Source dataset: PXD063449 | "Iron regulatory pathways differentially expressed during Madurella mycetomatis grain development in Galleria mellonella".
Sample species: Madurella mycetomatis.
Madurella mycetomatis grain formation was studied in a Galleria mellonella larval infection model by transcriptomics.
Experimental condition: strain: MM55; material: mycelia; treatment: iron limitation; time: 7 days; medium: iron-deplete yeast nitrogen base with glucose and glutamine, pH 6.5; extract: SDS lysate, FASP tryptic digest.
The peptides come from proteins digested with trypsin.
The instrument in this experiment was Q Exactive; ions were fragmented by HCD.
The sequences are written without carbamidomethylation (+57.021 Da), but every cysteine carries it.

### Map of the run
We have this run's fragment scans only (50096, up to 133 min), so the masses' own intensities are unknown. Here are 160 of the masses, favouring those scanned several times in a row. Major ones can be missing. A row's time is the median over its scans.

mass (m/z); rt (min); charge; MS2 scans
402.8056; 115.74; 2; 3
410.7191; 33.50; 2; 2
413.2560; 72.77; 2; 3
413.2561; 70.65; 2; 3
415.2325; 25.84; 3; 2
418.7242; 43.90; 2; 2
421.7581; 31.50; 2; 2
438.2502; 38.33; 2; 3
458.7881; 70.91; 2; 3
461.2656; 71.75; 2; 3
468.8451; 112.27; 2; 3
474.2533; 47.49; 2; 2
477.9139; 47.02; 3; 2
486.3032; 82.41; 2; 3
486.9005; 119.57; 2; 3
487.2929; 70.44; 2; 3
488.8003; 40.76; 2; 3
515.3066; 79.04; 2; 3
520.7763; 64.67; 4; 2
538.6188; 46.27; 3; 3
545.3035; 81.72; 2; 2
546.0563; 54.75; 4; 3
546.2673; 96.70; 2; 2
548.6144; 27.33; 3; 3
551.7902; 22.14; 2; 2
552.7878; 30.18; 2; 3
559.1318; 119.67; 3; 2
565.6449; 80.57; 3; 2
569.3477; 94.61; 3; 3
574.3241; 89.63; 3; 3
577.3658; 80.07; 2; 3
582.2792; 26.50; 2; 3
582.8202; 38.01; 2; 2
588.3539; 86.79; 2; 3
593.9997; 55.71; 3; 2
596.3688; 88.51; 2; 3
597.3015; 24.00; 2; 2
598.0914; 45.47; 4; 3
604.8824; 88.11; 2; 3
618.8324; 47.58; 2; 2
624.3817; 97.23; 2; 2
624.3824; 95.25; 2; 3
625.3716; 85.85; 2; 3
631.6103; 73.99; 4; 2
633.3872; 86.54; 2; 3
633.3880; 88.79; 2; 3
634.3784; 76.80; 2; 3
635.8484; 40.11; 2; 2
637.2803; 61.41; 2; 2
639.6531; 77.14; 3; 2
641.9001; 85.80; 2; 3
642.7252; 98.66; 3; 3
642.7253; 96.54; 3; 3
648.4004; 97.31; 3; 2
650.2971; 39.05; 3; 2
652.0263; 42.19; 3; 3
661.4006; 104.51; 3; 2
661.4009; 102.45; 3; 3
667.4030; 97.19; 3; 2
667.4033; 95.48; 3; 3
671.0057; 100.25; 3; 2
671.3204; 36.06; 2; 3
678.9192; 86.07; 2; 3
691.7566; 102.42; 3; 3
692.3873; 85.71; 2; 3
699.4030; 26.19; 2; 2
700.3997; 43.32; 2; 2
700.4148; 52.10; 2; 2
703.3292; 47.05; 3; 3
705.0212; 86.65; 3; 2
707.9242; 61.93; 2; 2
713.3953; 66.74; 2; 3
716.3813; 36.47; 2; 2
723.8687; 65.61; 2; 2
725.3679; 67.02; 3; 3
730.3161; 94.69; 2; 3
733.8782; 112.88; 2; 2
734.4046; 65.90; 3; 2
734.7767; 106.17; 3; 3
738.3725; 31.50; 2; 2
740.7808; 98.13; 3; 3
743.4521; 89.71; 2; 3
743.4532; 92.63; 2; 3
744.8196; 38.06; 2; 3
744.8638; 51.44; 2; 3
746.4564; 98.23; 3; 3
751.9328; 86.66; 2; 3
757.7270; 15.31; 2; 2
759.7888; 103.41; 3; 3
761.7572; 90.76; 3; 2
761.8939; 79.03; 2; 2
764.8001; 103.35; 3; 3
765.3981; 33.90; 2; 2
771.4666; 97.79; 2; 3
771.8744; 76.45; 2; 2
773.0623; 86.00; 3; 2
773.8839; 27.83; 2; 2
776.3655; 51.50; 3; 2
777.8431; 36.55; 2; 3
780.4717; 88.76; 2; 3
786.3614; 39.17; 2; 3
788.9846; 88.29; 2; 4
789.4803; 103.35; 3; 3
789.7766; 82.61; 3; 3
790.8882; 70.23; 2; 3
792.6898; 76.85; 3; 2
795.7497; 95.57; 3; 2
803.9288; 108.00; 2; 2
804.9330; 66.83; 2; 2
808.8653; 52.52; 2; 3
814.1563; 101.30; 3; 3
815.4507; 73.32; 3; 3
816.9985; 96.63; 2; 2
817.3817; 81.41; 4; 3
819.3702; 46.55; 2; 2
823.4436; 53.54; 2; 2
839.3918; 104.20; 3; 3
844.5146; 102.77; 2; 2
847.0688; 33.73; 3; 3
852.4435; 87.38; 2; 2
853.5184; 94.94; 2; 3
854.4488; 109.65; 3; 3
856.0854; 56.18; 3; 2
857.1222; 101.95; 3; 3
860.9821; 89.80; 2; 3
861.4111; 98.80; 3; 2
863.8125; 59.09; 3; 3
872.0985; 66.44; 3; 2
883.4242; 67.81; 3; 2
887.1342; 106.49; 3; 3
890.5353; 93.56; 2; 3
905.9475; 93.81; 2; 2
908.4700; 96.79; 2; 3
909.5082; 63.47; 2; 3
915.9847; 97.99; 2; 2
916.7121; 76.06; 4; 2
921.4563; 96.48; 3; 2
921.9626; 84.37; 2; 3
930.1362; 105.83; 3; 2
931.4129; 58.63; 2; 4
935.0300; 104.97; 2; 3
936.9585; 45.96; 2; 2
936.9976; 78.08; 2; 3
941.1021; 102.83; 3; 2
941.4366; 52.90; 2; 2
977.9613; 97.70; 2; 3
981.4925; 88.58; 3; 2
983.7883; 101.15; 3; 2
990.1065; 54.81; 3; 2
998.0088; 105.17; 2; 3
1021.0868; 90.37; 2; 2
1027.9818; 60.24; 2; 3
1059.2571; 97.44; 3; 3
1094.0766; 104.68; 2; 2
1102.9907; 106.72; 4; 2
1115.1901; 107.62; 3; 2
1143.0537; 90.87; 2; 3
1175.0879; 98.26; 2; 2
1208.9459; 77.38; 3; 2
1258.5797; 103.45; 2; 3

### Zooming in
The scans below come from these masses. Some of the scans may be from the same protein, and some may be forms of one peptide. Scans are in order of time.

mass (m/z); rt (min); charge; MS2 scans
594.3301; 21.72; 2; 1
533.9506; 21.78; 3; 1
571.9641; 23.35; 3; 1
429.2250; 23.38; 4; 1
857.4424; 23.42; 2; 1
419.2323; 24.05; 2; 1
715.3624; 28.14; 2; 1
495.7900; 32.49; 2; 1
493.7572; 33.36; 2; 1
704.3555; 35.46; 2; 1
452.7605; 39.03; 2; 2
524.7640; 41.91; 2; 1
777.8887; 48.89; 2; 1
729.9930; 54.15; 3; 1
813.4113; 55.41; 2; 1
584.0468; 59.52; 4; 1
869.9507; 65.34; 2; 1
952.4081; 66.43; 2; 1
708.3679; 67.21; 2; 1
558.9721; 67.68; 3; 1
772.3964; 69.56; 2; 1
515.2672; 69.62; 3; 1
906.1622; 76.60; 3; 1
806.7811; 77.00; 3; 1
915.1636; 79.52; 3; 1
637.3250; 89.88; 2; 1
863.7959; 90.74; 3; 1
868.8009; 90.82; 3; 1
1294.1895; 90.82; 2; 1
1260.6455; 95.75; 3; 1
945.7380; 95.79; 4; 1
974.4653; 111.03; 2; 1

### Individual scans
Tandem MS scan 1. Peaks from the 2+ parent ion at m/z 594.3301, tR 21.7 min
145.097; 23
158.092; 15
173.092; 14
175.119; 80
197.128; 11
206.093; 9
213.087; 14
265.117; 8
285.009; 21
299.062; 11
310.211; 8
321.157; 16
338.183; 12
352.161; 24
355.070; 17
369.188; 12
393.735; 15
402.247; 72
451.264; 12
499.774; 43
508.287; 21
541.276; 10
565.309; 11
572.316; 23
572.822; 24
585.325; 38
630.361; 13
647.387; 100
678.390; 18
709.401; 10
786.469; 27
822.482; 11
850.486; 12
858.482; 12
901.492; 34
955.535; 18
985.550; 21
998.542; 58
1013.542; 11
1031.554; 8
Assignments: 175.119 = y1 +R, 338.183 = y2 +Y, 451.264 = y3 +L, 647.387 = y5 +PV, 402.247 = y6++ +R, 508.287 = y8++ +PD, 173.092 = b2 +AT, 541.276 = b5 +PDR, 850.486 = b8 +PVL, 1013.542 = b9 +Y, 158.092 = y1-NH3, 321.157 = y2-NH3, 630.361 = y5-NH3, 786.469 = y6-NH3, 393.735 = y6-NH3++, 901.492 = y7-NH3, 998.542 = y8-NH3, 499.774 = y8-NH3++, 145.097 = a2, 822.482 = a8, 985.550 = a9, 585.325 = precursor-H2O++, 197.128 = internal PV, 213.087 = internal PD, 310.211 = internal PVL, 369.188 = internal PDR, 565.309 = internal PDRPV, 678.390 = internal PDRPVL
Ranked matches:
1. ATPDRPVLYR (confident)

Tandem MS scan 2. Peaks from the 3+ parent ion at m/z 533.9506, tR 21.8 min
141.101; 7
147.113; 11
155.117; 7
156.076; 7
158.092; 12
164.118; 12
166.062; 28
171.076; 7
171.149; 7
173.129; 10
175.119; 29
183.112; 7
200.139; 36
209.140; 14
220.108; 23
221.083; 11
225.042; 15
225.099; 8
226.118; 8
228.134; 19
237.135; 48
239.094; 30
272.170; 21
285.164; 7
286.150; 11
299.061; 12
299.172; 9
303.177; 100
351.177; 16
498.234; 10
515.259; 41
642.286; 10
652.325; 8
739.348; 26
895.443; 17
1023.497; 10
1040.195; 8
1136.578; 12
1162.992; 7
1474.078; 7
Assignments: 175.119 = y1 +R, 303.177 = y2 +Q, 515.259 = y4 +PD, 652.325 = y5 +H, 739.348 = y6 +S, 895.443 = y8 +GV, 1023.497 = y9 +Q, 1136.578 = y10 +L, 237.135 = b2 +VH, 351.177 = b3 +N, 158.092 = y1-NH3, 286.150 = y2-NH3, 498.234 = y4-NH3, 209.140 = a2, 200.139 = internal NI-CO, 225.099 = internal SH, 228.134 = internal NI, 299.172 = internal LQG
Ranked matches:
1. VHNILQGVSHPDQR (confident)

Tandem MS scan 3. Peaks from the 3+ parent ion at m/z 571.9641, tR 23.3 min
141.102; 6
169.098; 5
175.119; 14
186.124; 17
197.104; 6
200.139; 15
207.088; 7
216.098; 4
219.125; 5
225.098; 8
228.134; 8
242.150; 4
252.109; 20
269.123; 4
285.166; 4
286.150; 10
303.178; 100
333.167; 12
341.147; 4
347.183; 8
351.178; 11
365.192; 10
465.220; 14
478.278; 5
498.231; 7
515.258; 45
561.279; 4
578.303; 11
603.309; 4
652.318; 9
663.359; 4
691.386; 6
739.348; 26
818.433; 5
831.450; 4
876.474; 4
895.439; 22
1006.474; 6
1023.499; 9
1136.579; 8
Compared with scan 2, this peptide measures about 114.04 Da heavier. Recurring here: scan 2's y1, y2, y4, y5, y6, y8, y9 and y10. Shifted by that mass: scan 2's b2 to 351.178 (b3 here), b3 to 465.220 (b4 here).
Assignments: 175.119 = y1 +R, 303.178 = y2 +Q, 515.258 = y4 +PD, 652.318 = y5 +H, 739.348 = y6 +S, 895.439 = y8 +GV, 1023.499 = y9 +Q, 1136.579 = y10 +L, 351.178 = b3 +NVH, 465.220 = b4 +N, 578.303 = b5 +I, 691.386 = b6 +L, 876.474 = b8 +QG, 285.166 = y2-H2O, 286.150 = y2-NH3, 498.231 = y4-NH3, 1006.474 = y9-NH3, 333.167 = b3-H2O, 561.279 = b5-NH3, 186.124 = a2, 197.104 = internal SH-CO, 200.139 = internal NI-CO, 207.088 = internal SH-H2O, 225.098 = internal SH, 228.134 = internal NI, 242.150 = internal LQ, 252.109 = internal HN, 341.147 = internal PDQ, 365.192 = internal HNI, 478.278 = internal HNIL
Ranked matches:
1. NVHNILQGVSHPDQR (confident)

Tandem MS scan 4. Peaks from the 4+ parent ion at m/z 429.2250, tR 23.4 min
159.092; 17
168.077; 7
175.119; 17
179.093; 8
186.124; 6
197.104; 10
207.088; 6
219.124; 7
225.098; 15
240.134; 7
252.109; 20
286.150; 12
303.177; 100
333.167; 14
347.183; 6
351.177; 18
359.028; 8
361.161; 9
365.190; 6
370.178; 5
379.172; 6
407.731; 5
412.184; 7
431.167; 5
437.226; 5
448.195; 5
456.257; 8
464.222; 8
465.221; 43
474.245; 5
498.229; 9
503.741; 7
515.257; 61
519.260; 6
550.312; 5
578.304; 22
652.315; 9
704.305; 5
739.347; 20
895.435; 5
The same neutral mass as scan 3, in a different charge state and at about the same time. Shared peaks include that scan's b4, b5, y1, y2, y4, y5, y6 and y8.
Assignments: 175.119 = y1 +R, 303.177 = y2 +Q, 515.257 = y4 +PD, 652.315 = y5 +H, 739.347 = y6 +S, 370.178 = y6++, 895.435 = y8 +GV, 351.177 = b3 +NVH, 465.221 = b4 +N, 578.304 = b5 +I, 286.150 = y2-NH3, 498.229 = y4-NH3, 503.741 = y9-NH3++, 333.167 = b3-H2O, 448.195 = b4-NH3, 186.124 = a2, 437.226 = a4, 550.312 = a5, 197.104 = internal SH-CO, 207.088 = internal SH-H2O, 225.098 = internal SH, 252.109 = internal HN, 365.190 = internal HNI
Ranked matches:
1. NVHNILQGVSHPDQR (confident)

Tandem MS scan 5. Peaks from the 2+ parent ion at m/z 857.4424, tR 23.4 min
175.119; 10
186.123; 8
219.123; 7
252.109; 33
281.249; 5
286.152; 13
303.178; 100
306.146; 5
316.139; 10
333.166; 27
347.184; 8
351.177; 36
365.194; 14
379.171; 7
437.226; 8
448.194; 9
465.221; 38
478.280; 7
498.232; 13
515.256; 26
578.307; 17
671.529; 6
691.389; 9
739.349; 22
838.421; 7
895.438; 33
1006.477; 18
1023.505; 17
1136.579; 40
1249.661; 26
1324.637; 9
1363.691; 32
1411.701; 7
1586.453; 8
The same neutral mass as scan 3, in a different charge state and at about the same time. Recurring here: scan 3's b6, y1, y2, y4, y6, y8, y9 and y10.
Assignments: 175.119 = y1 +R, 303.178 = y2 +Q, 515.256 = y4 +PD, 739.349 = y6 +SH, 838.421 = y7 +V, 895.438 = y8 +G, 1023.505 = y9 +Q, 1136.579 = y10 +L, 1249.661 = y11 +I, 351.177 = b3 +NVH, 465.221 = b4 +N, 578.307 = b5 +I, 691.389 = b6 +L, 1411.701 = b13, 286.152 = y2-NH3, 498.232 = y4-NH3, 1006.477 = y9-NH3, 333.166 = b3-H2O, 448.194 = b4-NH3, 186.123 = a2, 437.226 = a4, 252.109 = internal HN, 365.194 = internal HNI, 478.280 = internal HNIL
Ranked matches:
1. NVHNILQGVSHPDQR (confident)

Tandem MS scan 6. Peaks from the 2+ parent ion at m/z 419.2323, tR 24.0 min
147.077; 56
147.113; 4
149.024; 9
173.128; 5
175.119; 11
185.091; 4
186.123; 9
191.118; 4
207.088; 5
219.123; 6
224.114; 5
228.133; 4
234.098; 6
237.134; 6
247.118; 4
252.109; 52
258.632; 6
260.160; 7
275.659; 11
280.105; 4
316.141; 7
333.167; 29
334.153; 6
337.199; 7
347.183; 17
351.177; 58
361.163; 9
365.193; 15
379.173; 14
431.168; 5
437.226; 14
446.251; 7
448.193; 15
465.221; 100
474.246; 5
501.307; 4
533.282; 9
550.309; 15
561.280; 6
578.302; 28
Against scan 5, the neutral mass is about 876.42 Da lighter. The peaks in common include scan 5's b3, b4 and b5. Shifted by that mass: scan 5's y10 to 260.160 (y2 here).
Assignments: 147.077 = y1 +Q, 260.160 = y2 +L, 351.177 = b3 +NVH, 465.221 = b4 +N, 578.302 = b5 +I, 333.167 = b3-H2O, 334.153 = b3-NH3, 448.193 = b4-NH3, 561.280 = b5-NH3, 186.123 = a2, 437.226 = a4, 550.309 = a5, 224.114 = internal HN-CO, 228.133 = internal NI, 237.134 = internal VH, 252.109 = internal HN, 365.193 = internal HNI
Ranked matches:
1. NVHNILQ (fairly confident)

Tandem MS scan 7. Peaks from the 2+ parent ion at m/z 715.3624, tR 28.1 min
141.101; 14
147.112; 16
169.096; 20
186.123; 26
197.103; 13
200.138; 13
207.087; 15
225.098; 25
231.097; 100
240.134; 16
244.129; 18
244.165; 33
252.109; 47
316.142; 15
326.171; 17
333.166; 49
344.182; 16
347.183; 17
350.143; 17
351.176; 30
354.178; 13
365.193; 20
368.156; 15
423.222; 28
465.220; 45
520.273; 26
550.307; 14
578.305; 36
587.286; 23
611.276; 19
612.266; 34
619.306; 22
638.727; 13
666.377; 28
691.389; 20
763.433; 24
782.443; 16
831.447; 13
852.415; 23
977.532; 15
Relative to scan 5, the neutral mass is about 284.16 Da lighter. Recurring here: that scan's b3, b4, b5 and b6. Shifted by that mass: scan 5's y4 to 231.097 (y2 here), y8 to 611.276 (y6 here), y10 to 852.415 (y8 here).
Assignments: 231.097 = y2 +PD, 368.156 = y3 +H, 611.276 = y6 +GVS, 852.415 = y8 +LQ, 351.176 = b3 +NVH, 465.220 = b4 +N, 578.305 = b5 +I, 691.389 = b6 +L, 350.143 = y3-H2O, 333.166 = b3-H2O, 186.123 = a2, 550.307 = a5, 244.129 = internal GVS, 365.193 = internal HNI
Ranked matches:
1. NVHNILQGVSHPD (confident)

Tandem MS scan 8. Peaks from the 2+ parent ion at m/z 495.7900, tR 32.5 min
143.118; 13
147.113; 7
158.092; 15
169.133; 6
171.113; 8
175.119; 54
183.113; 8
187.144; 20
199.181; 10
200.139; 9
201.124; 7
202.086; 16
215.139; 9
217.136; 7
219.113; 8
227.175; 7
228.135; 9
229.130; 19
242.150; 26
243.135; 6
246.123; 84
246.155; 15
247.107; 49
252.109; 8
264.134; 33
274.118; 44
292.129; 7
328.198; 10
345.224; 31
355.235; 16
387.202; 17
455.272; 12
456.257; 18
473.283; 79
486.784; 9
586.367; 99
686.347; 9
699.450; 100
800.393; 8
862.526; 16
Assignments: 175.119 = y1 +R, 246.155 = y2 +A, 345.224 = y3 +V, 473.283 = y4 +Q, 586.367 = y5 +I, 699.450 = y6 +I, 292.129 = b2 +QY, 158.092 = y1-NH3, 229.130 = y2-NH3, 328.198 = y3-NH3, 455.272 = y4-H2O, 456.257 = y4-NH3, 274.118 = b2-H2O, 387.202 = b3-H2O, 264.134 = a2, 486.784 = precursor-H2O++, 143.118 = internal VA-CO, 171.113 = internal VA, 199.181 = internal II-CO, 200.139 = internal QV-CO, 227.175 = internal II, 228.135 = internal QV, 242.150 = internal IQ, 355.235 = internal IIQ
Ranked matches:
1. QYIIQVAR (confident)

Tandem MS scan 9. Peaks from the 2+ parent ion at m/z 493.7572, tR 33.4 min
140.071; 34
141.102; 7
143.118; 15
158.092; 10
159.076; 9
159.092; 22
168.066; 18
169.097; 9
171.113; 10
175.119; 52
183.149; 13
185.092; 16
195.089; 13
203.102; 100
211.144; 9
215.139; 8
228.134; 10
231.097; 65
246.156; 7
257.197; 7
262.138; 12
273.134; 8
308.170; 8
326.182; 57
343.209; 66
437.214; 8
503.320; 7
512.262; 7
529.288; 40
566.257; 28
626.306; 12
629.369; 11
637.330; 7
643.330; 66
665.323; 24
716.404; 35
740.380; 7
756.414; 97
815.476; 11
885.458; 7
Assignments: 175.119 = y1 +R, 246.156 = y2 +A, 343.209 = y3 +P, 529.288 = y4 +W, 643.330 = y5 +N, 756.414 = y6 +L, 885.458 = y7 +E, 231.097 = b2 +TE, 158.092 = y1-NH3, 326.182 = y3-NH3, 512.262 = y4-NH3, 203.102 = a2, 141.102 = internal PA-CO, 169.097 = internal PA, 228.134 = internal LN, 159.092 = W immonium
Ranked matches:
1. TELNWPAR (confident)

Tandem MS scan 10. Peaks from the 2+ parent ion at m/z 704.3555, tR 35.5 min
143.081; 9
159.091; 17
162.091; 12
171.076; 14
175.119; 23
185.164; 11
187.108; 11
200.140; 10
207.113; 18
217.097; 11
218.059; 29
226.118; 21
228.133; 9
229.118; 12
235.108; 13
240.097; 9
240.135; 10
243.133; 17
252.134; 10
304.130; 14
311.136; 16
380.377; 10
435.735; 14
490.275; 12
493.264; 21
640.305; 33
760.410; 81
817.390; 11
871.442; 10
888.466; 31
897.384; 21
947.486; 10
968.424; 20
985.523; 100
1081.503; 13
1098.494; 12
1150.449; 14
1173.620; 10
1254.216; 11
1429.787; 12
Assignments: 175.119 = y1 +R, 490.275 = y4 +ALM, 760.410 = y8, 888.466 = y9 +Q, 985.523 = y10 +P, 493.264 = y10++, 1173.620 = y12 +ST, 235.108 = b2 +FS, 871.442 = y9-NH3, 217.097 = b2-H2O, 304.130 = b3-H2O, 207.113 = a2, 226.118 = internal PQ, 228.133 = internal GVA
Ranked matches:
1. FSSTPQGGGVALMR (fairly confident)

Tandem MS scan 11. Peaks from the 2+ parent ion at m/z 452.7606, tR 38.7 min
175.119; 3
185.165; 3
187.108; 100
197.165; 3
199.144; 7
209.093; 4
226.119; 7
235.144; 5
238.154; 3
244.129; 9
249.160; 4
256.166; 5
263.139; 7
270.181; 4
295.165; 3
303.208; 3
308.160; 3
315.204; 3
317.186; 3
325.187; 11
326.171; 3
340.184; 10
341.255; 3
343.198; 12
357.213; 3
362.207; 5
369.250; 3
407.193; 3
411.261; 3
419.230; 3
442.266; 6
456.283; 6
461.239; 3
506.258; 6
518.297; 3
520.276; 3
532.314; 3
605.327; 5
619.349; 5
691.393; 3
Assignments: 187.108 = y2 +PA, 244.129 = b2 +DK, 343.198 = b3 +V, 442.266 = b4 +V, 605.327 = b5 +Y, 226.119 = b2-H2O, 325.187 = b3-H2O, 326.171 = b3-NH3, 315.204 = a3, 199.144 = internal VV, 235.144 = internal VY-CO, 263.139 = internal VY, 362.207 = internal VVY
Ranked matches:
1. DKVVYLPA (fairly confident)

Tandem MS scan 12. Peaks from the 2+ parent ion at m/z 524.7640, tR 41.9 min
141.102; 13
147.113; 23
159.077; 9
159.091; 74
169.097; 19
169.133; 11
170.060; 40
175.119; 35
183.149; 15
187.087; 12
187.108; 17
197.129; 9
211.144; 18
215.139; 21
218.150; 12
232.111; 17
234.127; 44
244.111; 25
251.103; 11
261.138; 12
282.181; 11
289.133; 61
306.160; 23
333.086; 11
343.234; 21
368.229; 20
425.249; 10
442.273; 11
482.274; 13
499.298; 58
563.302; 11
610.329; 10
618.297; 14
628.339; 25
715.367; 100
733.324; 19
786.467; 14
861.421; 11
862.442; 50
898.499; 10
Assignments: 175.119 = y1 +R, 442.273 = y4 +GPL, 499.298 = y5 +G, 628.339 = y6 +E, 715.367 = y7 +S, 862.442 = y8 +F, 368.229 = y3-NH3, 425.249 = y4-NH3, 482.274 = y5-NH3, 610.329 = y6-H2O, 306.160 = a2, 183.149 = internal PL-CO, 211.144 = internal PL, 159.091 = W immonium
Ranked matches:
1. WFSEGGPLR (confident)

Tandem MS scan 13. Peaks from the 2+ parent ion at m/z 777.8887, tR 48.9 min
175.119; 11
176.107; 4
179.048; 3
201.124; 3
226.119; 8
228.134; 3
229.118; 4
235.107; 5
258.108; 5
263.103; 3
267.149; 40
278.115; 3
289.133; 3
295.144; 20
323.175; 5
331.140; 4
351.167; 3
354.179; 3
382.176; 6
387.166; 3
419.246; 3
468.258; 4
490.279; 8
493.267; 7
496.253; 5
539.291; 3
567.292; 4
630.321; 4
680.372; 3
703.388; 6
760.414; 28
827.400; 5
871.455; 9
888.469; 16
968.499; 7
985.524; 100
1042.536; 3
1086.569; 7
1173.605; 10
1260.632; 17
Against scan 10, this peptide measures about 147.07 Da heavier. The peaks in common include scan 10's y1, y4, y8, y9, y10, y10++ and y12. Moved by the same mass: that scan's b2 to 382.176 (b3 here).
Assignments: 175.119 = y1 +R, 419.246 = y3 +LM, 490.279 = y4 +A, 703.388 = y7 +GGV, 760.414 = y8 +G, 888.469 = y9 +Q, 985.524 = y10 +P, 493.267 = y10++, 1086.569 = y11 +T, 1173.605 = y12 +S, 1260.632 = y13 +S, 295.144 = b2 +FF, 382.176 = b3 +S, 289.133 = y2-NH3, 871.455 = y9-NH3, 968.499 = y10-NH3, 267.149 = a2, 354.179 = a3, 226.119 = internal PQ, 228.134 = internal GVA, 235.107 = internal FS, 496.253 = internal PQGGGV
Ranked matches:
1. FFSSTPQGGGVALMR (confident)

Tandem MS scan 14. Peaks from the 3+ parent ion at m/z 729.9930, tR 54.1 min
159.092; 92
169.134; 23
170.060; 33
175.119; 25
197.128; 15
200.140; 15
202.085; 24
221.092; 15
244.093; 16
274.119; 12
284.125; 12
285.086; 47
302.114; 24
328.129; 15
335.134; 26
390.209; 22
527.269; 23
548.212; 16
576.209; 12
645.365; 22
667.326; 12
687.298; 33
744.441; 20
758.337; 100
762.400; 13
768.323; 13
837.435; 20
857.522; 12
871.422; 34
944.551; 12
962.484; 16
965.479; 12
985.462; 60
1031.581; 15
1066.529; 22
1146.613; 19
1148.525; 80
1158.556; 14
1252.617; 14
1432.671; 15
Assignments: 175.119 = y1 +R, 390.209 = y3 +SQ, 527.269 = y4 +H, 687.298 = y5 +C, 758.337 = y6 +A, 871.422 = y7 +I, 985.462 = y8 +N, 1148.525 = y9 +Y, 1432.671 = y12 +GNI, 302.114 = b2 +WD, 274.119 = a2, 221.092 = internal GY, 244.093 = internal DAG, 335.134 = internal YGN, 159.092 = W immonium
Ranked matches:
1. WDAGYYGNIYNIACHSQR (confident)

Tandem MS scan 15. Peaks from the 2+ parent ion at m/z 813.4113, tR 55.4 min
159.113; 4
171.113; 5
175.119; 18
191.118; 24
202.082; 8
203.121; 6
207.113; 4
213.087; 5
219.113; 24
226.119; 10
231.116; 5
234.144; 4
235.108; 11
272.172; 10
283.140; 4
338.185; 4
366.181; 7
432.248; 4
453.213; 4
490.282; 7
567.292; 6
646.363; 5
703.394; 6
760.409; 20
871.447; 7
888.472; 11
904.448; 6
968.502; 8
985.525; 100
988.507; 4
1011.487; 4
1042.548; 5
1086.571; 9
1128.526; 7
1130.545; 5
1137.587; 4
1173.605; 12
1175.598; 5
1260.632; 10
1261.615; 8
Compared with scan 13, this peptide measures about 71.05 Da heavier. The peaks in common include that scan's y4, y7, y8, y9, y10, y11, y12 and y13. Moved by the same mass: that scan's b2 to 366.181 (b3 here), b3 to 453.213 (b4 here).
Assignments: 175.119 = y1 +R, 490.282 = y4 +ALM, 703.394 = y7 +GGV, 760.409 = y8 +G, 888.472 = y9 +Q, 985.525 = y10 +P, 1086.571 = y11 +T, 1173.605 = y12 +S, 1260.632 = y13 +S, 219.113 = b2 +AF, 366.181 = b3 +F, 453.213 = b4 +S, 871.447 = y9-NH3, 968.502 = y10-NH3, 191.118 = a2, 338.185 = a3, 171.113 = internal VA, 207.113 = internal FS-CO, 226.119 = internal PQ, 235.108 = internal FS, 283.140 = internal PQG
Ranked matches:
1. AFFSSTPQGGGVALMR (confident)

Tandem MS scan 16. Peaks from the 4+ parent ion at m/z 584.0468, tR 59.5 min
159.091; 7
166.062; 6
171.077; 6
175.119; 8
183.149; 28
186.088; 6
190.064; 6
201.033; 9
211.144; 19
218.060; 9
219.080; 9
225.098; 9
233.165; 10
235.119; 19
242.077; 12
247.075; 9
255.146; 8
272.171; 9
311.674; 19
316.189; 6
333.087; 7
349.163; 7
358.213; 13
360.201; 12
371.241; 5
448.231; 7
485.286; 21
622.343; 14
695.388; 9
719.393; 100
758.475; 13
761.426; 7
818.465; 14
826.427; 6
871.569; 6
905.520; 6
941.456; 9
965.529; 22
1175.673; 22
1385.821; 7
Assignments: 175.119 = y1 +R, 272.171 = y2 +P, 371.241 = y3 +V, 485.286 = y4 +N, 622.343 = y5 +H, 311.674 = y5++, 719.393 = y6 +P, 360.201 = y6++, 818.465 = y7 +V, 965.529 = y8 +F, 1175.673 = y10 +PI, 1385.821 = y12 +PI, 218.060 = b2 +GC, 333.087 = b3 +D, 255.146 = y2-NH3, 190.064 = a2, 183.149 = internal PI-CO, 211.144 = internal PI, 219.080 = internal DM-CO, 225.098 = internal SH, 235.119 = internal HP, 247.075 = internal DM, 349.163 = internal PHN, 358.213 = internal PIF, 448.231 = internal VPHN
Ranked matches:
1. GCDMFISHPIPIFVPHNVPR (confident)

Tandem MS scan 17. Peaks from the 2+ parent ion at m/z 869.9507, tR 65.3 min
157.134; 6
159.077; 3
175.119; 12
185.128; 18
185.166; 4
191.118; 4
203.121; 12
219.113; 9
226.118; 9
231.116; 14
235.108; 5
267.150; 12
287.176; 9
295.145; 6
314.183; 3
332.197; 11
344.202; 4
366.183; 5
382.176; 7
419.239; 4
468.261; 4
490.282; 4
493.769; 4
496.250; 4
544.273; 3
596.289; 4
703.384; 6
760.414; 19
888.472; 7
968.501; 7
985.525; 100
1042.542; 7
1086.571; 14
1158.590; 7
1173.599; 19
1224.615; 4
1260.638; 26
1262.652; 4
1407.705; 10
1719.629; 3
Compared with scan 15, this peptide measures about 113.08 Da heavier. The peaks in common include scan 15's y1, y4, y8, y9, y10, y11, y12 and y13. Moved by the same mass: that scan's b2 to 332.197 (b3 here).
Assignments: 175.119 = y1 +R, 419.239 = y3 +LM, 490.282 = y4 +A, 760.414 = y8, 888.472 = y9 +Q, 985.525 = y10 +P, 1086.571 = y11 +T, 1173.599 = y12 +S, 1260.638 = y13 +S, 1407.705 = y14 +F, 185.128 = b2 +IA, 332.197 = b3 +F, 968.501 = y10-NH3, 314.183 = b3-H2O, 157.134 = a2, 191.118 = internal AF-CO, 219.113 = internal AF, 226.118 = internal PQ, 235.108 = internal FS, 267.150 = internal FF-CO, 295.145 = internal FF, 366.183 = internal AFF, 382.176 = internal FFS, 496.250 = internal PQGGGV
Ranked matches:
1. IAFFSSTPQGGGVALMR (confident)

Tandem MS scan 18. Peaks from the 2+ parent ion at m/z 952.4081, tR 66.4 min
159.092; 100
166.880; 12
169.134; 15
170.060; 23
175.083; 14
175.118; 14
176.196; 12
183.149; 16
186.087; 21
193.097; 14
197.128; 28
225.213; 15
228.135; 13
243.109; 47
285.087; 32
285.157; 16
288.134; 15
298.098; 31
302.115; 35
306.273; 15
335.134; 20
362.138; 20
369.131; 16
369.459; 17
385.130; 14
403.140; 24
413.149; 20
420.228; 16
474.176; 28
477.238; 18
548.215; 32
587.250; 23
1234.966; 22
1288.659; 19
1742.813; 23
Relative to scan 14, this peptide measures about 284.16 Da lighter. Shared peaks include that scan's b2. Shifted by that mass: scan 14's y4 to 243.109 (y2 here), y5 to 403.140 (y3 here), y6 to 474.176 (y4 here).
Assignments: 243.109 = y2 +HS, 403.140 = y3 +C, 474.176 = y4 +A, 302.115 = b2 +WD, 385.130 = y3-H2O, 285.157 = internal GNI, 335.134 = internal YGN, 159.092 = W immonium
Ranked matches:
1. WDAGYYGNIYNIACHS (fairly confident)

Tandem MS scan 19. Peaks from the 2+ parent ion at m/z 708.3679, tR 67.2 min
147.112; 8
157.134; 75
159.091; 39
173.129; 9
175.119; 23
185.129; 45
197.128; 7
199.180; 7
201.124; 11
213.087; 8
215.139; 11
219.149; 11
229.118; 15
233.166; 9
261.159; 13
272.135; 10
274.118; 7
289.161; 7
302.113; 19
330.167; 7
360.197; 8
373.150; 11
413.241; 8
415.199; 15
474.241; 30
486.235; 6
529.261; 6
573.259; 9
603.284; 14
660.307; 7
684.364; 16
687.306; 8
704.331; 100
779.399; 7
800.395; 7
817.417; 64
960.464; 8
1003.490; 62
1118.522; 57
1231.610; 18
Assignments: 175.119 = y1 +R, 289.161 = y2 +N, 360.197 = y3 +A, 474.241 = y4 +N, 603.284 = y5 +E, 704.331 = y6 +T, 817.417 = y7 +I, 1003.490 = y8 +W, 1118.522 = y9 +D, 1231.610 = y10 +I, 185.129 = b2 +AI, 413.241 = b4 +ID, 272.135 = y2-NH3, 687.306 = y6-NH3, 800.395 = y7-NH3, 157.134 = a2, 197.128 = internal IT-H2O, 201.124 = internal ID-CO, 215.139 = internal IT, 229.118 = internal ID, 274.118 = internal DW-CO, 302.113 = internal DW, 415.199 = internal IDW, 159.091 = W immonium
Ranked matches:
1. AIIDWITENANR (confident)

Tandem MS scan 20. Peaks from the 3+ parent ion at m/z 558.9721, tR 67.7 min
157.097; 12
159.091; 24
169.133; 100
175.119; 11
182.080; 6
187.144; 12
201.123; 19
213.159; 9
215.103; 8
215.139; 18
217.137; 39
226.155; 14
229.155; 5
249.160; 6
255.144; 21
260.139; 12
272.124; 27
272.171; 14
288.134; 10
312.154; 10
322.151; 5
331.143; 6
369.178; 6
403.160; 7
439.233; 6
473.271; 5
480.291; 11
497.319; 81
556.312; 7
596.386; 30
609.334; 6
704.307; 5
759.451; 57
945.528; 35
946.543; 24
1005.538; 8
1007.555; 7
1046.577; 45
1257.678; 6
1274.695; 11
Assignments: 175.119 = y1 +R, 272.171 = y2 +P, 497.319 = y4 +PK, 249.160 = y4++, 596.386 = y5 +V, 759.451 = y6 +Y, 945.528 = y7 +W, 473.271 = y7++, 1046.577 = y8 +T, 1274.695 = y10 +DL, 255.144 = y2-NH3, 480.291 = y4-NH3, 217.137 = a2, 157.097 = internal GV, 187.144 = internal LT-CO, 215.103 = internal VD, 215.139 = internal LT, 226.155 = internal PK, 260.139 = internal TW-CO, 272.124 = internal GVD, 288.134 = internal TW, 159.091 = W immonium
Ranked matches:
1. LMGVDLTWYVPKPR (confident)

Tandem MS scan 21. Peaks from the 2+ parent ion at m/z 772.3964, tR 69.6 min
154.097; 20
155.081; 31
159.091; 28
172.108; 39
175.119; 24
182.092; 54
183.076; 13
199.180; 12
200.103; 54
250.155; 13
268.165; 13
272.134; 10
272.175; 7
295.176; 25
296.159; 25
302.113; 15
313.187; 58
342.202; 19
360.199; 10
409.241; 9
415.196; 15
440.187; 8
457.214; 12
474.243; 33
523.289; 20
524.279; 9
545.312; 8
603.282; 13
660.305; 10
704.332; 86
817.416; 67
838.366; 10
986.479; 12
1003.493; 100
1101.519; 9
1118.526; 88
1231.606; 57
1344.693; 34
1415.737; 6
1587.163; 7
Relative to scan 19, this peptide measures about 128.06 Da heavier. Recurring here: that scan's y3, y4, y5, y6, y7, y8, y9 and y10. Shifted by that mass: that scan's b2 to 313.187 (b3 here).
Assignments: 175.119 = y1 +R, 360.199 = y3 +AN, 474.243 = y4 +N, 603.282 = y5 +E, 704.332 = y6 +T, 817.416 = y7 +I, 1003.493 = y8 +W, 1118.526 = y9 +D, 1231.606 = y10 +I, 1344.693 = y11 +I, 1415.737 = y12 +A, 200.103 = b2 +QA, 313.187 = b3 +I, 272.134 = y2-NH3, 457.214 = y4-NH3, 182.092 = b2-H2O, 183.076 = b2-NH3, 295.176 = b3-H2O, 296.159 = b3-NH3, 409.241 = b4-NH3, 523.289 = b5-H2O, 172.108 = a2, 302.113 = internal DW, 342.202 = internal IID, 415.196 = internal IDW, 159.091 = W immonium
Ranked matches:
1. QAIIDWITENANR (confident)

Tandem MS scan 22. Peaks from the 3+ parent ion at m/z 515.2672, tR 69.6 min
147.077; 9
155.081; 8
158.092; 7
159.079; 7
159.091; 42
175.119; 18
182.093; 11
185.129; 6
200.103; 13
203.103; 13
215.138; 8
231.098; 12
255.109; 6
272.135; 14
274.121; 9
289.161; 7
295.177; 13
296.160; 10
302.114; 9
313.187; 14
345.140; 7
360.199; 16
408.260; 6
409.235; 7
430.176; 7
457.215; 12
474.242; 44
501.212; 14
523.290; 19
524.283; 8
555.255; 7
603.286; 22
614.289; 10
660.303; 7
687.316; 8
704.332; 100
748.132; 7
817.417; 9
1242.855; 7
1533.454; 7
The same neutral mass as scan 21, at another charge and at about the same time. Shared peaks include that scan's b2, b3, y1, y3, y4, y5, y6 and y7.
Assignments: 175.119 = y1 +R, 289.161 = y2 +N, 360.199 = y3 +A, 474.242 = y4 +N, 603.286 = y5 +E, 704.332 = y6 +T, 817.417 = y7 +I, 200.103 = b2 +QA, 313.187 = b3 +I, 158.092 = y1-NH3, 272.135 = y2-NH3, 457.215 = y4-NH3, 182.093 = b2-H2O, 295.177 = b3-H2O, 296.160 = b3-NH3, 408.260 = b4-H2O, 523.290 = b5-H2O, 185.129 = internal AI, 203.103 = internal TE-CO, 215.138 = internal IT, 231.098 = internal TE, 274.121 = internal DW-CO, 302.114 = internal DW, 345.140 = internal TEN, 159.091 = W immonium
Ranked matches:
1. QAIIDWITENANR (confident)

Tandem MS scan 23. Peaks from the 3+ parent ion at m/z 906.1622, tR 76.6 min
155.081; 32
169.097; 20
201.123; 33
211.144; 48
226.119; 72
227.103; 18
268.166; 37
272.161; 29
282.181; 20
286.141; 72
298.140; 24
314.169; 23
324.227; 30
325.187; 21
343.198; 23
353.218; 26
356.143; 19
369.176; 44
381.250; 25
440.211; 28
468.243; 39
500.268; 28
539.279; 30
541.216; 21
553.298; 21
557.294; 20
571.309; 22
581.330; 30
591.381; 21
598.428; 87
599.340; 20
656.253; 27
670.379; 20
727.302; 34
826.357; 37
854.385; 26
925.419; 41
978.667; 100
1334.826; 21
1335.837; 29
Assignments: 598.428 = y5, 978.667 = y9, 1334.826 = y12 +PQM, 169.097 = b2 +AP, 298.140 = b3 +E, 541.216 = b6 +EGG, 826.357 = b9 +ADV, 925.419 = b10 +V, 268.166 = internal PGL, 286.141 = internal ADV, 314.169 = internal DVV, 324.227 = internal LIP, 356.143 = internal PEE, 381.250 = internal PGLI, 591.381 = internal PGLIPL, 1335.837 = y12 isotope
Ranked matches:
1. APEEGGADVVIIDDPQMPGLIPLIKK isolated at M+1 (fairly confident)

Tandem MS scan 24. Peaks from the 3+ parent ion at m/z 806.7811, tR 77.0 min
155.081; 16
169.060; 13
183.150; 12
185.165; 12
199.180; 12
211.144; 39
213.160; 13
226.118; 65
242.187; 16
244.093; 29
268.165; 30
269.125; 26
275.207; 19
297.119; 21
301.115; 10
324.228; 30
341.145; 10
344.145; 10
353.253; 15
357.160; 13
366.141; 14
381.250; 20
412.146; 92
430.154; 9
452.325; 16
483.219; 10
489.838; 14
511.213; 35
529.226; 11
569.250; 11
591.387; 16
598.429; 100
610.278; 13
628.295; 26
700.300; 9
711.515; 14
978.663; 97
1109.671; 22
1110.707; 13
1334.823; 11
Assignments: 275.207 = y2 +KK, 598.429 = y5 +PLI, 711.515 = y6 +I, 978.663 = y9 +PGL, 489.838 = y9++, 1334.823 = y12 +PQM, 244.093 = b3 +EGG, 430.154 = b5 +AD, 529.226 = b6 +V, 628.295 = b7 +V, 169.060 = b2-H2O, 297.119 = b4-H2O, 412.146 = b5-H2O, 511.213 = b6-H2O, 610.278 = b7-H2O, 155.081 = internal PG, 183.150 = internal IP-CO, 185.165 = internal VI-CO, 211.144 = internal IP, 213.160 = internal VI, 226.118 = internal PQ, 242.187 = internal IK, 268.165 = internal PGL, 301.115 = internal GGAD, 324.228 = internal LIP, 341.145 = internal DPQ, 344.145 = internal IDD, 357.160 = internal PQM, 381.250 = internal PGLI, 452.325 = internal PLIK, 591.387 = internal PGLIPL
Ranked matches:
1. EGGADVVIIDDPQMPGLIPLIKK (fairly confident)

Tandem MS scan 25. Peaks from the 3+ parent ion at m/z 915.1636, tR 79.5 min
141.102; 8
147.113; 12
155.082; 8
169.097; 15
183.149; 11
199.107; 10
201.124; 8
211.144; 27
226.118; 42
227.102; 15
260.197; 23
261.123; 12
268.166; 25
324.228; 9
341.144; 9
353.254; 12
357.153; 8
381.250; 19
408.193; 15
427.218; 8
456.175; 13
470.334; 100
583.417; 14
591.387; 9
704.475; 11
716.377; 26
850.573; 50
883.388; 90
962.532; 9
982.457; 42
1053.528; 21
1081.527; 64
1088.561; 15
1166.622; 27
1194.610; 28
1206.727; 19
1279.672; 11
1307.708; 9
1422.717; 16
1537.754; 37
Assignments: 147.113 = y1 +K, 260.197 = y2 +I, 470.334 = y4 +PL, 583.417 = y5 +I, 850.573 = y8 +PGL, 1206.727 = y11 +PQM, 883.388 = b9, 982.457 = b10 +V, 1081.527 = b11 +V, 1194.610 = b12 +I, 1422.717 = b14 +ID, 1537.754 = b15 +D, 1053.528 = a11, 1166.622 = a12, 141.102 = internal AP-CO, 155.082 = internal PG, 169.097 = internal AP, 183.149 = internal IP-CO, 199.107 = internal PE-CO, 211.144 = internal IP, 226.118 = internal PQ, 227.102 = internal PE, 268.166 = internal PGL, 324.228 = internal LIP, 341.144 = internal DPQ, 381.250 = internal PGLI, 456.175 = internal DDPQ, 591.387 = internal PGLIPL
Ranked matches:
1. RAPEEGGADVVIIDDPQMPGLIPLIK (fairly confident)

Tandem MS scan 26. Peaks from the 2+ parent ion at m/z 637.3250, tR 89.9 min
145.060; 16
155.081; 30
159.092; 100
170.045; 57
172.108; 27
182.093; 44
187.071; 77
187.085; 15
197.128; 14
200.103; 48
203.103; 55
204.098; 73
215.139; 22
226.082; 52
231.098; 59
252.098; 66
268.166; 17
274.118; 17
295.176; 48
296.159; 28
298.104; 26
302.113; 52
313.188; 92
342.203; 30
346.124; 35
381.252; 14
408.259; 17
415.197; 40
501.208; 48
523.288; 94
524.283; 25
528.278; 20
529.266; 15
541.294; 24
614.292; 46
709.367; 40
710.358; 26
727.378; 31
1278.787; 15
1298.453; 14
Against scan 21, the neutral mass is about 270.14 Da lighter. The peaks in common include scan 21's b2 and b3. Shifted by that mass: scan 21's y4 to 204.098 (y2 here).
Assignments: 204.098 = y2 +NA, 200.103 = b2 +QA, 313.188 = b3 +I, 541.294 = b5 +ID, 727.378 = b6 +W, 187.071 = y2-NH3, 529.266 = y5-H2O, 182.093 = b2-H2O, 295.176 = b3-H2O, 296.159 = b3-NH3, 408.259 = b4-H2O, 523.288 = b5-H2O, 709.367 = b6-H2O, 710.358 = b6-NH3, 172.108 = a2, 197.128 = internal IT-H2O, 203.103 = internal TE-CO, 215.139 = internal IT, 231.098 = internal TE, 274.118 = internal DW-CO, 302.113 = internal DW, 342.203 = internal IID, 415.197 = internal IDW, 528.278 = internal IIDW, 159.092 = W immonium
Ranked matches:
1. QAIIDWITENA (confident)

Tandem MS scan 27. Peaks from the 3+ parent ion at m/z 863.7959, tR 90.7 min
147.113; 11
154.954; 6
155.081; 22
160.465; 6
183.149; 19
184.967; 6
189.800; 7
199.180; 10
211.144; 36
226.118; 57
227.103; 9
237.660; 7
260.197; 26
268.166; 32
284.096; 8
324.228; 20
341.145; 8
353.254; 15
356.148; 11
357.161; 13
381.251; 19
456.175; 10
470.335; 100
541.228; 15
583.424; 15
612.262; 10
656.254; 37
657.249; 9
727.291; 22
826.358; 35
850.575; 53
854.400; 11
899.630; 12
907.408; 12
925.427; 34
Assignments: 147.113 = y1 +K, 260.197 = y2 +I, 470.335 = y4 +PL, 583.424 = y5 +I, 850.575 = y8 +PGL, 541.228 = b6, 612.262 = b7 +A, 727.291 = b8 +D, 826.358 = b9 +V, 925.427 = b10 +V, 907.408 = b10-H2O, 155.081 = internal PG, 183.149 = internal IP-CO, 211.144 = internal IP, 226.118 = internal PQ, 227.103 = internal PE, 268.166 = internal PGL, 324.228 = internal LIP, 341.145 = internal DPQ, 356.148 = internal PEE, 357.161 = internal PQM, 381.251 = internal PGLI, 456.175 = internal DDPQ
Ranked matches:
1. APEEGGADVVIIDDPQMPGLIPLIK isolated at M+2 (fairly confident)

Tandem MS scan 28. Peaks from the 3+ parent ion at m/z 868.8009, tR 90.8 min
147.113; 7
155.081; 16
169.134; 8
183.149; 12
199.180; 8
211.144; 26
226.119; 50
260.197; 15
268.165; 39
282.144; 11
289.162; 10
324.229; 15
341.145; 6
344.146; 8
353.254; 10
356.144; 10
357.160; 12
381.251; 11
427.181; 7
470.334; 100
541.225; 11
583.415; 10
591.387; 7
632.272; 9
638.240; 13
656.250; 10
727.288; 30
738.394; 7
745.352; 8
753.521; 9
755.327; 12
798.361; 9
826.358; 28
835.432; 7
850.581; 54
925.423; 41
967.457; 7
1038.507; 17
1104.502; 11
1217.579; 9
Assignments: 147.113 = y1 +K, 260.197 = y2 +I, 470.334 = y4 +PL, 583.415 = y5 +I, 753.521 = y7 +GL, 850.581 = y8 +P, 427.181 = b4, 541.225 = b6 +GG, 727.288 = b8 +AD, 826.358 = b9 +V, 925.423 = b10 +V, 1038.507 = b11 +I, 798.361 = a9, 155.081 = internal PG, 183.149 = internal IP-CO, 211.144 = internal IP, 226.119 = internal PQ, 268.165 = internal PGL, 324.229 = internal LIP, 341.145 = internal DPQ, 344.146 = internal IDD, 356.144 = internal PEE, 381.251 = internal PGLI, 591.387 = internal PGLIPL
Ranked matches:
1. APEEGGADVVIIDDPQM[Oxidation]PGLIPLIK isolated at M+1 (fairly confident)

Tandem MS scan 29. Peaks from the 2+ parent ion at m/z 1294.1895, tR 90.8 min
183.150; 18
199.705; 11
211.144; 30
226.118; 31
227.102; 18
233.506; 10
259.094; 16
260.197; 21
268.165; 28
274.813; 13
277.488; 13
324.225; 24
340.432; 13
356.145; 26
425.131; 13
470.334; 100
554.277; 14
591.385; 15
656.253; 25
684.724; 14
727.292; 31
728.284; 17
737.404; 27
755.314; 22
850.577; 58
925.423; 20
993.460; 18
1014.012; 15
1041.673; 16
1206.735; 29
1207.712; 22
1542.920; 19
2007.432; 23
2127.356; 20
Relative to scan 25, the neutral mass is about 156.10 Da lighter. The peaks in common include that scan's y2, y4, y8 and y11. Shifted by that mass: scan 25's b9 to 727.292 (b8 here), b11 to 925.423 (b10 here).
Assignments: 260.197 = y2 +IK, 470.334 = y4 +PL, 850.577 = y8, 1206.735 = y11 +PQM, 727.292 = b8, 925.423 = b10 +VV, 268.165 = internal PGL, 356.145 = internal PEE, 591.385 = internal PGLIPL
Ranked matches:
1. APEEGGADVVIIDDPQMPGLIPLIK (fairly confident)

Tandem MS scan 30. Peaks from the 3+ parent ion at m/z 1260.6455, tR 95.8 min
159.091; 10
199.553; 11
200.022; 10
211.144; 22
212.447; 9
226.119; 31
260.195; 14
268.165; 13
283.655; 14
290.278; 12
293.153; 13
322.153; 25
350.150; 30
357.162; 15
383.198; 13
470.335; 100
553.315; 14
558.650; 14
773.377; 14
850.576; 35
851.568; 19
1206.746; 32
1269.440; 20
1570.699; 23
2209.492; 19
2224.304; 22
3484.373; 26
Relative to scan 25, the neutral mass is about 1036.45 Da heavier. The peaks in common include that scan's y2, y4 and y8.
Assignments: 260.195 = y2 +IK, 470.335 = y4 +PL, 850.576 = y8, 350.150 = b2 +YW, 322.153 = a2, 211.144 = internal PL, 226.119 = internal PQ, 268.165 = internal GPL, 159.091 = W immonium
Ranked matches:
1. YWFSEGGPLRAPEEGGADVVIIDDPQMPGLIPLIK (tentative)

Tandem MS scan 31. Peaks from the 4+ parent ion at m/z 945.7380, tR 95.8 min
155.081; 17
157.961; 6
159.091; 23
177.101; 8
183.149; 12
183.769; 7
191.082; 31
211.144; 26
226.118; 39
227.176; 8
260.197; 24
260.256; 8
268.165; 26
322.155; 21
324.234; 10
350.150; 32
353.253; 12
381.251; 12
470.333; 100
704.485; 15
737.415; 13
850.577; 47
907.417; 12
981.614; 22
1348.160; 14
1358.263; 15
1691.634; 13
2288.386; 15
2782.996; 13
Against scan 25, this peptide measures about 1036.45 Da heavier. The peaks in common include scan 25's y2, y4 and y8.
Assignments: 260.197 = y2 +IK, 470.333 = y4 +PL, 850.577 = y8, 981.614 = y9 +M, 350.150 = b2 +YW, 322.155 = a2, 155.081 = internal GP, 183.149 = internal PL-CO, 211.144 = internal PL, 226.118 = internal PQ, 227.176 = internal II, 268.165 = internal GPL, 381.251 = internal PGLI, 159.091 = W immonium
Ranked matches:
1. YWFSEGGPLRAPEEGGADVVIIDDPQMPGLIPLIK (tentative)

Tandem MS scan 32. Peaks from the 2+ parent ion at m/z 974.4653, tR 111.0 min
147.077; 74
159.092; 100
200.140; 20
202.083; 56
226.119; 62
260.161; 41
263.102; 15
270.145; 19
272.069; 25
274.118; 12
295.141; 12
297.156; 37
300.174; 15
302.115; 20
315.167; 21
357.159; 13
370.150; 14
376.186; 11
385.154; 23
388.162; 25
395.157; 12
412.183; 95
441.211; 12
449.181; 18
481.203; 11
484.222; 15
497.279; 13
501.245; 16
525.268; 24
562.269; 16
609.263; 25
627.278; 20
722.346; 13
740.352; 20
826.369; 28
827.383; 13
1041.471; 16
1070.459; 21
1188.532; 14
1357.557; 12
Assignments: 147.077 = y1 +Q, 260.161 = y2 +I, 441.211 = b5, 627.278 = b7 +AD, 740.352 = b8 +I, 1041.471 = b10 +WD, 1188.532 = b11 +F, 295.141 = b4-H2O, 609.263 = b7-H2O, 722.346 = b8-H2O, 297.156 = internal PQA, 315.167 = internal SNI, 370.150 = internal WSN-H2O, 376.186 = internal DFL, 388.162 = internal WSN, 412.183 = internal PQAD, 449.181 = internal WDF, 501.245 = internal LWSN, 525.268 = internal PQADI, 562.269 = internal IWDF, 159.092 = W immonium
Ranked matches:
1. AGSPQADIWDFLWSNIQ (fairly confident)

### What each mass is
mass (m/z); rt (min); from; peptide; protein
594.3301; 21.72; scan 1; ATPDRPVLYR; Trehalose phosphorylase (A0A175W0C2)
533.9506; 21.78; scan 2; VHNILQGVSHPDQR; Trehalose phosphorylase (A0A175W0C2)
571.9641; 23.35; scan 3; NVHNILQGVSHPDQR; Trehalose phosphorylase (A0A175W0C2)
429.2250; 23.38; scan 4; NVHNILQGVSHPDQR; Trehalose phosphorylase (A0A175W0C2)
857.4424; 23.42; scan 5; NVHNILQGVSHPDQR; Trehalose phosphorylase (A0A175W0C2)
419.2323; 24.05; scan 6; NVHNILQ; Trehalose phosphorylase (A0A175W0C2)
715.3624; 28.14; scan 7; NVHNILQGVSHPD; Trehalose phosphorylase (A0A175W0C2)
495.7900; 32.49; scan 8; QYIIQVAR; Trehalose phosphorylase (A0A175W0C2)
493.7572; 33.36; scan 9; TELNWPAR; Trehalose phosphorylase (A0A175W0C2)
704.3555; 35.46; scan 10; FSSTPQGGGVALMR; Trehalose phosphorylase (A0A175W0C2)
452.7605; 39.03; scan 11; DKVVYLPA; Trehalose phosphorylase (A0A175W0C2)
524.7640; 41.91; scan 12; WFSEGGPLR; Trehalose phosphorylase (A0A175W0C2)
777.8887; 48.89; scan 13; FFSSTPQGGGVALMR; Trehalose phosphorylase (A0A175W0C2)
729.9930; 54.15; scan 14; WDAGYYGNIYNIACHSQR; Trehalose phosphorylase (A0A175W0C2)
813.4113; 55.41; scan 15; AFFSSTPQGGGVALMR; Trehalose phosphorylase (A0A175W0C2)
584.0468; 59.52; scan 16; GCDMFISHPIPIFVPHNVPR; Trehalose phosphorylase (A0A175W0C2)
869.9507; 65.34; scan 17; IAFFSSTPQGGGVALMR; Trehalose phosphorylase (A0A175W0C2)
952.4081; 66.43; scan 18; WDAGYYGNIYNIACHS; Trehalose phosphorylase (A0A175W0C2)
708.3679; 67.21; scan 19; AIIDWITENANR; Trehalose phosphorylase (A0A175W0C2)
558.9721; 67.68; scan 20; LMGVDLTWYVPKPR; Trehalose phosphorylase (A0A175W0C2)
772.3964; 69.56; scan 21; QAIIDWITENANR; Trehalose phosphorylase (A0A175W0C2)
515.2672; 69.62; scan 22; QAIIDWITENANR; Trehalose phosphorylase (A0A175W0C2)
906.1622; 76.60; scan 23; APEEGGADVVIIDDPQMPGLIPLIKK isolated at M+1; Trehalose phosphorylase (A0A175W0C2)
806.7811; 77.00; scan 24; EGGADVVIIDDPQMPGLIPLIKK; Trehalose phosphorylase (A0A175W0C2)
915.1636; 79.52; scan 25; RAPEEGGADVVIIDDPQMPGLIPLIK; Trehalose phosphorylase (A0A175W0C2)
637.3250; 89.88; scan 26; QAIIDWITENA; Trehalose phosphorylase (A0A175W0C2)
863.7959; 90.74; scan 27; APEEGGADVVIIDDPQMPGLIPLIK isolated at M+2; Trehalose phosphorylase (A0A175W0C2)
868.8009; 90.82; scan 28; APEEGGADVVIIDDPQM[Oxidation]PGLIPLIK isolated at M+1; Trehalose phosphorylase (A0A175W0C2)
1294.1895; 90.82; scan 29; APEEGGADVVIIDDPQMPGLIPLIK; Trehalose phosphorylase (A0A175W0C2)
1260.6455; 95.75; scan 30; YWFSEGGPLRAPEEGGADVVIIDDPQMPGLIPLIK (uncertain); Trehalose phosphorylase (A0A175W0C2), if the peptide is right
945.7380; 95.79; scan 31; YWFSEGGPLRAPEEGGADVVIIDDPQMPGLIPLIK (uncertain); Trehalose phosphorylase (A0A175W0C2), if the peptide is right
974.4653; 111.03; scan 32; AGSPQADIWDFLWSNIQ; Trehalose phosphorylase (A0A175W0C2)

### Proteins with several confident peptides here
- Scans 1, 2, 3, 4, 5, 6, 7, 8, 9, 10, 11, 12, 13, 14, 15, 16, 17, 18, 19, 20, 21, 22, 23, 24, 25, 26, 27, 28, 29 and 32: 25 peptides of Trehalose phosphorylase (MMYC01_207158, A0A175W0C2). These scans cover residues 374-390, 399-412, 421-435, 442-454, 456-500, 513-557, 572-589 and 591-606 of its 849 residues. Scans 30 and 31 may belong here too.